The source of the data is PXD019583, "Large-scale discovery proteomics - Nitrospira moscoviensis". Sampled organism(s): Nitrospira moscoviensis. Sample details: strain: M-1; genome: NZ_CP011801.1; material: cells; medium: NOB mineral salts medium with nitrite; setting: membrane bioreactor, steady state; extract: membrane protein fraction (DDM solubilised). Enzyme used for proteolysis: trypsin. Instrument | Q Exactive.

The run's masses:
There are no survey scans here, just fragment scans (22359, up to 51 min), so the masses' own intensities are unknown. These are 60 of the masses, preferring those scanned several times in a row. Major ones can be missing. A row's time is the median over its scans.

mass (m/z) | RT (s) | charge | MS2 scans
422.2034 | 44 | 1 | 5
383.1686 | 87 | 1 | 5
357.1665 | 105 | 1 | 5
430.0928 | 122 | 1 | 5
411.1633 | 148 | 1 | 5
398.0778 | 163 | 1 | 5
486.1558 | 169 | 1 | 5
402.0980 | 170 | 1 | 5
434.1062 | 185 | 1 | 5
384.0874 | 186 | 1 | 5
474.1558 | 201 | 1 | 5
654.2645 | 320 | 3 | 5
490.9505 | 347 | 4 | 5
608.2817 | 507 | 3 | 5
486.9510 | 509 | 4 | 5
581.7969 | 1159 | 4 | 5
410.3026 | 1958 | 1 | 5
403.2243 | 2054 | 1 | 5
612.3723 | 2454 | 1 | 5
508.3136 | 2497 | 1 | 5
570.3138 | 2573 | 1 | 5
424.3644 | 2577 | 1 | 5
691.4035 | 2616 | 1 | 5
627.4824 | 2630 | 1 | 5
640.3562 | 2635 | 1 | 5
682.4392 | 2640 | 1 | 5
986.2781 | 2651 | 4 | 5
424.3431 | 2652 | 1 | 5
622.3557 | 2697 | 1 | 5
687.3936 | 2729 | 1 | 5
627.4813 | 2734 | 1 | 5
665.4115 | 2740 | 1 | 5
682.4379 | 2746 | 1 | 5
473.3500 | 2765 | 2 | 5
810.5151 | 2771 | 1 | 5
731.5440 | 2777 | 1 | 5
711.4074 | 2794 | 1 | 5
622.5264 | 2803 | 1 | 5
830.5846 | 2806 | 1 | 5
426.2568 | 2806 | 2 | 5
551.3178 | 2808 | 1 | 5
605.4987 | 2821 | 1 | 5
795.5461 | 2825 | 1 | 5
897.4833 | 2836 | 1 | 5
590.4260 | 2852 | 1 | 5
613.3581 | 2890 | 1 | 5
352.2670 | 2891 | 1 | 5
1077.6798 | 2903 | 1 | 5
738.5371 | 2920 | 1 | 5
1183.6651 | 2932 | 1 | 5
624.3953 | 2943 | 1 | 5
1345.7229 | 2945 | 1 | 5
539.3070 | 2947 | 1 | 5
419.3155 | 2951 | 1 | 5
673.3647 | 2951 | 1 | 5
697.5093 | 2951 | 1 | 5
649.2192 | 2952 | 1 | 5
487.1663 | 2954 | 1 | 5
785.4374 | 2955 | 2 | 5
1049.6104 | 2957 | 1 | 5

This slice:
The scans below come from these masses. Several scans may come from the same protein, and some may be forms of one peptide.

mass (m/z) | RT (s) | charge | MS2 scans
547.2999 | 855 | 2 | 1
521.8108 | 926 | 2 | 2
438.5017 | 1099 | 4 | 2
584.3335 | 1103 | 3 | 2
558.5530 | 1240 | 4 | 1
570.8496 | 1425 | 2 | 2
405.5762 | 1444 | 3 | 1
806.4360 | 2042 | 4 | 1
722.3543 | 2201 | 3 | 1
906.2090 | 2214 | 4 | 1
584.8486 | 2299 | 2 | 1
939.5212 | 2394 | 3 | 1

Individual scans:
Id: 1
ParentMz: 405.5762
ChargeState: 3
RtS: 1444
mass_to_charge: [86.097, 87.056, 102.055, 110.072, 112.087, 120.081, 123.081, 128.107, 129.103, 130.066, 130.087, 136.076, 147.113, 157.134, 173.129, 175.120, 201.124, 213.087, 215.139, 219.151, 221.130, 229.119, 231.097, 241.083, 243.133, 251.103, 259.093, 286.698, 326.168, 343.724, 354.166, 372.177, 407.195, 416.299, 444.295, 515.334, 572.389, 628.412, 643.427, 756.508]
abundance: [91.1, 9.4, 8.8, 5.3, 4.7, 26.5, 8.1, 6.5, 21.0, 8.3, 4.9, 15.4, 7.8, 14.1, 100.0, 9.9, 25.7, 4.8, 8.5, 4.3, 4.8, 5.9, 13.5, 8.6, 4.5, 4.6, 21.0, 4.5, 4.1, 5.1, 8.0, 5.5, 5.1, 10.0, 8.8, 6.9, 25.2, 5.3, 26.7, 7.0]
Leading candidate: SLEELAGVLRK
Est. probability: 0.99
Matched peaks: {"a2+": 173.129, "L/I immonium": 86.097, "y6+": 643.427, "b2+": 201.124, "y5+": 572.389, "y1-H2O+": 129.103, "internal EE": 259.093, "internal EE-CO": 231.097, "y3+": 416.299, "E immonium": 102.055, "internal EE-H2O": 241.083, "internal LE-CO": 215.139, "internal LEE-H2O": 354.166, "y1+": 147.113, "y7+": 756.508, "internal LEE": 372.177, "y1-NH3+": 130.087, "R-NH3 immonium": 112.087, "internal LE": 243.133, "y5++": 286.698}

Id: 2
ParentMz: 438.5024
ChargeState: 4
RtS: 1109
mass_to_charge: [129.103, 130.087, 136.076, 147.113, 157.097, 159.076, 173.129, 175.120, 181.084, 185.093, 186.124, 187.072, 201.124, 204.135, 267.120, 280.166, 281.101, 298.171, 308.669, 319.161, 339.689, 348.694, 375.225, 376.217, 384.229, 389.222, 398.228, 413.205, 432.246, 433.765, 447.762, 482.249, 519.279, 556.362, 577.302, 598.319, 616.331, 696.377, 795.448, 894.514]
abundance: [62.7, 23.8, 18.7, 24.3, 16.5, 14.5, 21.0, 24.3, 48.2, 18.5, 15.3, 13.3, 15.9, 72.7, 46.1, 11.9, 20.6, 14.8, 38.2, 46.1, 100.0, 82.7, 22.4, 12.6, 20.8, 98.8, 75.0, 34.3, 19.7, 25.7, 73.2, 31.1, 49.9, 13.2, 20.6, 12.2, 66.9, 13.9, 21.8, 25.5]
Leading candidate: RTSHITVVVAAPSLDGK
Est. probability: 0.99
Matched peaks: {"b6-H2O++": 339.689, "b7-H2O++": 389.222, "b6++": 348.694, "b7++": 398.228, "b8++": 447.762, "y2+": 204.135, "y6+": 616.331, "y1-H2O+": 129.103, "y5+": 519.279, "y3+": 319.161, "y6++": 308.669, "internal PSLD": 413.205, "b4+": 482.249, "b8+": 894.514, "y1+": 147.113, "y1-NH3+": 130.087, "b7+": 795.448, "internal TV-CO": 173.129, "y4+": 432.246, "internal PS": 185.093, "internal PS-CO": 157.097, "internal TV": 201.124, "y2-H2O+": 186.124, "b5++": 298.171, "b6+": 696.377, "y6-H2O+": 598.319}

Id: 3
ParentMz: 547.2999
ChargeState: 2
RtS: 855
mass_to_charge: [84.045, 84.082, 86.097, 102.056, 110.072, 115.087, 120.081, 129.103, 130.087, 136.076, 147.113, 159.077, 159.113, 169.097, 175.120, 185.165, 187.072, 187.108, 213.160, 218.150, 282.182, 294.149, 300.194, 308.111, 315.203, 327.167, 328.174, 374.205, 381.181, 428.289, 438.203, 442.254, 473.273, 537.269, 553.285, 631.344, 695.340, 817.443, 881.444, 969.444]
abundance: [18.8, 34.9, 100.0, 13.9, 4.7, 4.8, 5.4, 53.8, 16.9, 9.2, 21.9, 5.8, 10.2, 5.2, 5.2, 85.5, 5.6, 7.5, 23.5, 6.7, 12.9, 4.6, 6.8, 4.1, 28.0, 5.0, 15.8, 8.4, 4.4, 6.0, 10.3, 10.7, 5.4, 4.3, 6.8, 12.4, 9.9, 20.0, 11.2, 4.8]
Leading candidate: VISVSAVGSM(+15.99)K
Est. probability: 0.99
Matched peaks: {"L/I immonium": 86.097, "a2+": 185.165, "y1-H2O+": 129.103, "K-NH3 immonium": 84.082, "b2+": 213.160, "y1+": 147.113, "y9-CH4SO+": 817.443, "y1-NH3+": 130.087, "b3-H2O+": 282.182, "y7-CH4SO+": 631.344, "y9+": 881.444, "y4+": 438.203, "internal SV-CO": 159.113, "y7+": 695.340, "y4-CH4SO+": 374.205, "internal SV": 187.108, "b3+": 300.194, "internal SA": 159.077, "y5-CH4SO+": 473.273, "internal SV-H2O": 169.097, "y2+": 294.149, "y3+": 381.181, "y5+": 537.269}

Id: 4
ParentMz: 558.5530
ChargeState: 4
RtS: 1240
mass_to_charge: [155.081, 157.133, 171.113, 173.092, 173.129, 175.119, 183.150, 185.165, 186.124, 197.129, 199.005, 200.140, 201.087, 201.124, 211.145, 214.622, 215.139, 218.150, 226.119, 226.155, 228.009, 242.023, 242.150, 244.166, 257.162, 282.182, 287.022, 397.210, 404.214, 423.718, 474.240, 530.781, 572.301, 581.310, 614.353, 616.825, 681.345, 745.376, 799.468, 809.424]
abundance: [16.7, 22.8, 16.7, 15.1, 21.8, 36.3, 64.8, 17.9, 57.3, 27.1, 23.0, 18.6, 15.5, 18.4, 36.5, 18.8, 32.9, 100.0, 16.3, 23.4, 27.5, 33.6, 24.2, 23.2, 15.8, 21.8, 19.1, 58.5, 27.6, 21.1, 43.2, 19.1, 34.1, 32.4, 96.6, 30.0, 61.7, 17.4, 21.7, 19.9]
Leading candidate: RRDEFAATITAEAGKPIADAK
Est. probability: 0.99
Matched peaks: {"y2+": 218.150, "y6+": 614.353, "internal PI-CO": 183.150, "b12++": 681.345, "internal PIAD": 397.210, "internal GK": 186.124, "b8++": 474.240, "internal PI": 211.145, "b16+++": 572.301, "internal TI": 215.139, "b10++": 581.310, "b11++": 616.825, "y4+": 404.214, "internal TI-H2O": 197.129, "internal KP": 226.155, "internal PIA": 282.182, "y8+": 799.468, "b7++": 423.718, "b15++": 809.424, "b9++": 530.781, "b3++": 214.622, "y2-H2O+": 200.140, "y2-NH3+": 201.124, "b14++": 745.376, "internal AT-H2O": 155.081, "internal AGK": 257.162, "internal AE": 201.087, "internal AT": 173.092}

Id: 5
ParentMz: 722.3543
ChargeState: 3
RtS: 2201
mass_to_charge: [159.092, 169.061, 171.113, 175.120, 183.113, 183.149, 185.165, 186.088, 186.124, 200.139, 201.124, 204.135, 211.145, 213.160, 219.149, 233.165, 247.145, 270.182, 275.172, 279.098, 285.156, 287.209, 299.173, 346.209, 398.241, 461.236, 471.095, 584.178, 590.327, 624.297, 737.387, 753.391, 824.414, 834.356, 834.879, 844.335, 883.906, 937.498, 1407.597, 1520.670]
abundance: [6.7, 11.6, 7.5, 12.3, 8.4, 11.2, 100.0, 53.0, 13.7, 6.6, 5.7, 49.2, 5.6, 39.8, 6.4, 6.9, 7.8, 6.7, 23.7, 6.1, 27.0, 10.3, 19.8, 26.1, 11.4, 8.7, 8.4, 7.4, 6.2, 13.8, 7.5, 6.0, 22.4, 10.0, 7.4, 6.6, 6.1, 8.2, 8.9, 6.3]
Leading candidate: no confident match

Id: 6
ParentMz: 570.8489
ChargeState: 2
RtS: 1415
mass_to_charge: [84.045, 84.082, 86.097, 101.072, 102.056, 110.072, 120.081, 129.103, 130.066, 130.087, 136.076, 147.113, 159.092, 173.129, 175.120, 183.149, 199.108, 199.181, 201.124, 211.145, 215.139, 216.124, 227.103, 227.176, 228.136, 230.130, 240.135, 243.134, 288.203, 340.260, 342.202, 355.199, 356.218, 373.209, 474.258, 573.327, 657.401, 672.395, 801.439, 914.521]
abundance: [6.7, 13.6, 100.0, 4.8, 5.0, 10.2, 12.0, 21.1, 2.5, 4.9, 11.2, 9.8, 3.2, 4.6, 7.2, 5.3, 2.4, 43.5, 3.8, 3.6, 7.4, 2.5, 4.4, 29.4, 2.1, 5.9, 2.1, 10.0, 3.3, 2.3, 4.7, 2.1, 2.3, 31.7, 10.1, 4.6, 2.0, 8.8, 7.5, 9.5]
Leading candidate: ILLEVVTPEK
Est. probability: 0.99
Matched peaks: {"L/I immonium": 86.097, "a2+": 199.181, "y3+": 373.209, "b2+": 227.176, "y1-H2O+": 129.103, "K-NH3 immonium": 84.082, "y4+": 474.258, "internal LE": 243.134, "y1+": 147.113, "y8+": 914.521, "y6+": 672.395, "y7+": 801.439, "internal LE-CO": 215.139, "E-H2O immonium": 84.045, "E immonium": 102.056, "y1-NH3+": 130.087, "internal LEV": 342.202, "internal VT-CO": 173.129, "y5+": 573.327, "internal PE": 227.103, "internal VT": 201.124, "internal TP": 199.108, "b3+": 340.260, "internal LLE": 356.218, "y3-H2O+": 355.199}

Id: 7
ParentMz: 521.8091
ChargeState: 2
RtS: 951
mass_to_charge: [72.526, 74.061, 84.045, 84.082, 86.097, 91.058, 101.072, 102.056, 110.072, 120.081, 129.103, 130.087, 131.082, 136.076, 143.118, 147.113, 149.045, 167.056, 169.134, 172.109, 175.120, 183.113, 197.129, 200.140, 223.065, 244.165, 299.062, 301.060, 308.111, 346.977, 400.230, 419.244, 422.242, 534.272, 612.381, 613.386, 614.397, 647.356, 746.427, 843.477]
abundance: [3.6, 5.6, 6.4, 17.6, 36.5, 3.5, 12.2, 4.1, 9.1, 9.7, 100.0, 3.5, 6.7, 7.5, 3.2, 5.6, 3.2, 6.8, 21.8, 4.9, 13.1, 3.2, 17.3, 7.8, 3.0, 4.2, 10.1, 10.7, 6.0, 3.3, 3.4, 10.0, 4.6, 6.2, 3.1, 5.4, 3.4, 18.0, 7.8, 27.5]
Leading candidate: AKPVIDMIR
Est. probability: 0.99
Matched peaks: {"L/I immonium": 86.097, "y7+": 843.477, "y5+": 647.356, "K-NH3 immonium": 84.082, "y1+": 175.120, "y3+": 419.244, "y6+": 746.427, "b2+": 200.140, "y4+": 534.272, "y7++": 422.242, "b2-NH3+": 183.113}

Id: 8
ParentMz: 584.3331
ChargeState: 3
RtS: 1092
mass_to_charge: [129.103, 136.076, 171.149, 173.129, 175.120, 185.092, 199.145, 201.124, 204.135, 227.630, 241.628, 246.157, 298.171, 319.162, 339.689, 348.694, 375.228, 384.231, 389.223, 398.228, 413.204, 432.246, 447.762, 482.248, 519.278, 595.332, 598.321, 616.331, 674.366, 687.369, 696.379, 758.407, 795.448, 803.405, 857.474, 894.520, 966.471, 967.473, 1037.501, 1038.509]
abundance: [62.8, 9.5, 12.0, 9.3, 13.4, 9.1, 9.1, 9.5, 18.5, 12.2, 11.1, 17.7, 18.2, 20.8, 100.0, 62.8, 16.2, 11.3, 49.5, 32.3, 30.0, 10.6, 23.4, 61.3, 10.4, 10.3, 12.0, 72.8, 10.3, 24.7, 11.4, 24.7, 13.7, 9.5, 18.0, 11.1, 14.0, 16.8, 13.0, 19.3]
Same neutral mass as scan 2, at another charge and at about the same time. Shared peaks include that scan's b7++, b8+, b8++, y2+, y3+, y4+, y5+ and y6+.
Leading candidate: RTSHITVVVAAPSLDGK
Est. probability: 0.99
Matched peaks: {"b6-H2O++": 339.689, "y6+": 616.331, "y1-H2O+": 129.103, "b6++": 348.694, "b4+": 482.248, "b7-H2O++": 389.223, "b7++": 398.228, "internal PSLD": 413.204, "y7+": 687.369, "y8+": 758.407, "b8++": 447.762, "y3+": 319.162, "y2+": 204.135, "b5++": 298.171, "y9+": 857.474, "b7+": 795.448, "y6-H2O+": 598.321, "internal VV-CO": 171.149, "b6+": 696.379, "b4++": 241.628, "b8+": 894.520, "y4+": 432.246, "y5+": 519.278, "b5+": 595.332, "internal TV": 201.124, "internal TV-CO": 173.129, "internal PS": 185.092, "internal VV": 199.145}
Likely co-fragmented peptide: KAYELWEAR, 2+, precursor 583.31. Ions: y1+ 175.120, y2+ 246.157, y5+ 674.366, y6+ 803.405, y7+ 966.471, y8+ 1037.501

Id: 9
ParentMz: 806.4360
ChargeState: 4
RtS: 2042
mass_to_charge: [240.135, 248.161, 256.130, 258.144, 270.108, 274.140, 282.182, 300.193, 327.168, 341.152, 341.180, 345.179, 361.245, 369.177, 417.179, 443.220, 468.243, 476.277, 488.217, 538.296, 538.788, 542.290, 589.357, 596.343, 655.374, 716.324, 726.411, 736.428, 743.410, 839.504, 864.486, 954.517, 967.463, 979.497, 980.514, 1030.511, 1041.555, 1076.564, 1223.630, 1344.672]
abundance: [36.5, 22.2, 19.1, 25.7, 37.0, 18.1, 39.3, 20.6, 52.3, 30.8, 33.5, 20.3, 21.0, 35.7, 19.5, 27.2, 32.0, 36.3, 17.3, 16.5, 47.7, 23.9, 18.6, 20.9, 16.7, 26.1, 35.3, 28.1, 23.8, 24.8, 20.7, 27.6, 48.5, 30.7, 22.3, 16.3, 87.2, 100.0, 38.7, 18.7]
Leading candidate: VISVSAVGSM(+15.99)KESIKPGDVVFPDQFIDLTK
Est. probability: 0.90
Matched peaks: {"y9+": 1076.564, "internal KES-H2O": 327.168, "y9++": 538.788, "b3-H2O+": 282.182, "y10+": 1223.630, "internal PGD": 270.108, "internal VSA-H2O": 240.135, "y4+": 476.277, "internal PGDV": 369.177, "y6+": 736.428, "internal PDQFID": 716.324, "internal VSA": 258.144, "y2+": 248.161, "y3+": 361.245, "y7+": 864.486, "b3+": 300.193, "internal KES": 345.179, "internal SVS-H2O": 256.130, "y5+": 589.357, "internal SVS": 274.140, "internal FPDQ": 488.217, "b11++": 538.296}

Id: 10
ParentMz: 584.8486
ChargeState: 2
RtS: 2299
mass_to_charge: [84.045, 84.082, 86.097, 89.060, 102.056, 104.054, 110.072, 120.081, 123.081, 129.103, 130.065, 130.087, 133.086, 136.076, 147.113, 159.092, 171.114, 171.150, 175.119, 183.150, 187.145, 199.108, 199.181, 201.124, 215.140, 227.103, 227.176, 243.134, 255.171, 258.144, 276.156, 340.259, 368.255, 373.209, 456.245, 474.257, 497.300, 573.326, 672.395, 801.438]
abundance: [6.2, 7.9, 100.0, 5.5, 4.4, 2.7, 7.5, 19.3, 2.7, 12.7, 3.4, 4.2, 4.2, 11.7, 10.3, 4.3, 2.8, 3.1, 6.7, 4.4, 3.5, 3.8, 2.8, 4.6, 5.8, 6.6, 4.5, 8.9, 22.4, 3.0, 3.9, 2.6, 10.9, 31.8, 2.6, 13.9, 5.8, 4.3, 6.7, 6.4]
Compared with scan 6, the neutral mass is about 28.00 Da heavier. The peaks in common include that scan's y1+, y3+, y4+, y5+, y6+ and y7+. Moved by the same mass: scan 6's b2+ to 255.171, b3+ to 368.255.
Leading candidate: (+27.99)-ILLEVVTPEK
Est. probability: 0.85
Runners-up: other (confidence 0.15)
Matched peaks: {"L/I immonium": 86.097, "y3+": 373.209, "b2+": 255.171, "y4+": 474.257, "y1-H2O+": 129.103, "b3+": 368.255, "y1+": 147.113, "internal LE": 243.134, "K-NH3 immonium": 84.082, "y6+": 672.395, "internal PE": 227.103, "y7+": 801.438, "E-H2O immonium": 84.045, "internal LE-CO": 215.140, "b4+": 497.300, "internal VT": 201.124, "a2+": 227.176, "E immonium": 102.056, "y5+": 573.326, "y1-NH3+": 130.087, "y2+": 276.156, "internal TP": 199.108, "y2-H2O+": 258.144, "internal TP-CO": 171.114, "a3+": 340.259, "y4-H2O+": 456.245}

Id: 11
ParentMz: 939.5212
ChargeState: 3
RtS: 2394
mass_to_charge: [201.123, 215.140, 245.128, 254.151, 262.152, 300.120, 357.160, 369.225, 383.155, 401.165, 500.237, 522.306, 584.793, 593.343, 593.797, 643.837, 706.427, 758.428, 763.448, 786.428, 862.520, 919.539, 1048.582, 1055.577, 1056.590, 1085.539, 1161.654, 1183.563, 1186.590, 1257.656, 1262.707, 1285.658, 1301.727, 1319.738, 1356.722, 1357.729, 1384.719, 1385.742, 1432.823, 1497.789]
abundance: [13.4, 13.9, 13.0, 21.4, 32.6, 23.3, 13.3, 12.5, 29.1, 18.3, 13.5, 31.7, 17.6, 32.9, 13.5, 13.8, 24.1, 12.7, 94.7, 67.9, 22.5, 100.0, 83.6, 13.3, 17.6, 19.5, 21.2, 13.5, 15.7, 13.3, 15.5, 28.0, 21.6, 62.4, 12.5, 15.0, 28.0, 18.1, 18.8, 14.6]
Leading candidate: VRTPFGQPSDTVVLGTLEGVGIAFLSR
Est. probability: 0.99
Matched peaks: {"y9+": 919.539, "y7+": 763.448, "y10+": 1048.582, "b7+": 786.428, "y13+": 1319.738, "y5+": 593.343, "y2+": 262.152, "y4+": 522.306, "b12+": 1285.658, "b13+": 1384.719, "y6+": 706.427, "internal PSD": 300.120, "y8+": 862.520, "y13-H2O+": 1301.727, "b10+": 1085.539, "y14+": 1432.823, "internal PSDT": 401.165, "b11-H2O++": 584.793, "b11+": 1186.590, "y12+": 1262.707, "internal TL": 215.140, "b11++": 593.797, "internal PSDTV": 500.237, "internal TV": 201.123, "a12+": 1257.656, "y2-NH3+": 245.128, "a7+": 758.428}

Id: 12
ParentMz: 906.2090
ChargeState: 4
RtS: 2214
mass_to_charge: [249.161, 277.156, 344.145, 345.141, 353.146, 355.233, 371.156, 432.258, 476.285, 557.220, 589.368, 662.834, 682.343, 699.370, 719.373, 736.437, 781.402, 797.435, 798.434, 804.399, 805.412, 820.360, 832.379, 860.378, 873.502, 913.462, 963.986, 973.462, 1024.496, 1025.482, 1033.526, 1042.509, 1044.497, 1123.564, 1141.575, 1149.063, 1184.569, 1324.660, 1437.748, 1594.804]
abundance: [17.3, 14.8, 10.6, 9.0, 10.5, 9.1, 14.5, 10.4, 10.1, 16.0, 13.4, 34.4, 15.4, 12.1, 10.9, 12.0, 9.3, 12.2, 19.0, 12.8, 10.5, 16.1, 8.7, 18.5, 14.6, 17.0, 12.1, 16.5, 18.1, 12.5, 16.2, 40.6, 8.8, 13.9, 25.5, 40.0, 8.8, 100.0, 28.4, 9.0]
Leading candidate: QLLSQEVDEVIAPGSEGEFGVLPGHC(+57.02)HFLSTLR
Est. probability: 0.99
Matched peaks: {"y11+": 1324.660, "b9+": 1042.509, "y21++": 1149.063, "y11++": 662.834, "y12+": 1437.748, "b10+": 1141.575, "b7+": 798.434, "b9-H2O+": 1024.496, "b8+": 913.462, "y8+": 1033.526, "internal PGSEGE": 557.220, "b6-NH3+": 682.343, "y7+": 873.502, "internal PGSE": 371.156, "b10-H2O+": 1123.564, "y5+": 589.368, "b9-NH3+": 1025.482, "y17++": 963.986, "b6+": 699.370, "y6+": 736.437, "y12++": 719.373, "internal EVD": 344.145, "y4+": 476.285, "b7-NH3+": 781.402, "b3+": 355.233, "internal SQE": 345.141, "y22++": 1184.569}

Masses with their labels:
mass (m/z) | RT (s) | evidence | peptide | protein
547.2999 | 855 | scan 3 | VISVSAVGSM(+15.99)K | mtnP
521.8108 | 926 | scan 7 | AKPVIDMIR | rplV
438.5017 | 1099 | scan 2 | RTSHITVVVAAPSLDGK | rplV
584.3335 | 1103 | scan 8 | RTSHITVVVAAPSLDGK | rplV
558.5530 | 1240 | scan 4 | RRDEFAATITAEAGKPIADAK | NAD-dependent aldehyde dehydrogenase (A0A0K2GIB6)
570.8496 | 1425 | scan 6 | ILLEVVTPEK | atpC
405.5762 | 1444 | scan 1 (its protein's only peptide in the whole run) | SLEELAGVLRK | Uncharacterized protein (A0A0K2GJP3) (rests on one peptide)
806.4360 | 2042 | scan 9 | VISVSAVGSM(+15.99)KESIKPGDVVFPDQFIDLTK | mtnP
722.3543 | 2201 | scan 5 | unassigned | -
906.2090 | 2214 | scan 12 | QLLSQEVDEVIAPGSEGEFGVLPGHC(+57.02)HFLSTLR | atpC
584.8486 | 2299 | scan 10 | (+27.99)-ILLEVVTPEK | atpC
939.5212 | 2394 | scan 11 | VRTPFGQPSDTVVLGTLEGVGIAFLSR | mtnP

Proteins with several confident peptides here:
- Scans 2, 7 and 8: 2 peptides of Large ribosomal subunit protein uL22 (rplV, A0A0K2G9U8). These scans cover residues 18-26 and 100-116 of its 118 residues.
- Scans 3, 9 and 11: 3 peptides of S-methyl-5'-thioadenosine phosphorylase (mtnP, A0A0K2GHH8). These scans cover residues 34-60 and 89-118 of its 299 residues.
- Scans 6, 10 and 12: 2 peptides of ATP synthase epsilon chain (atpC, A0A0K2G708). These scans cover residues 5-47 of its 141 residues.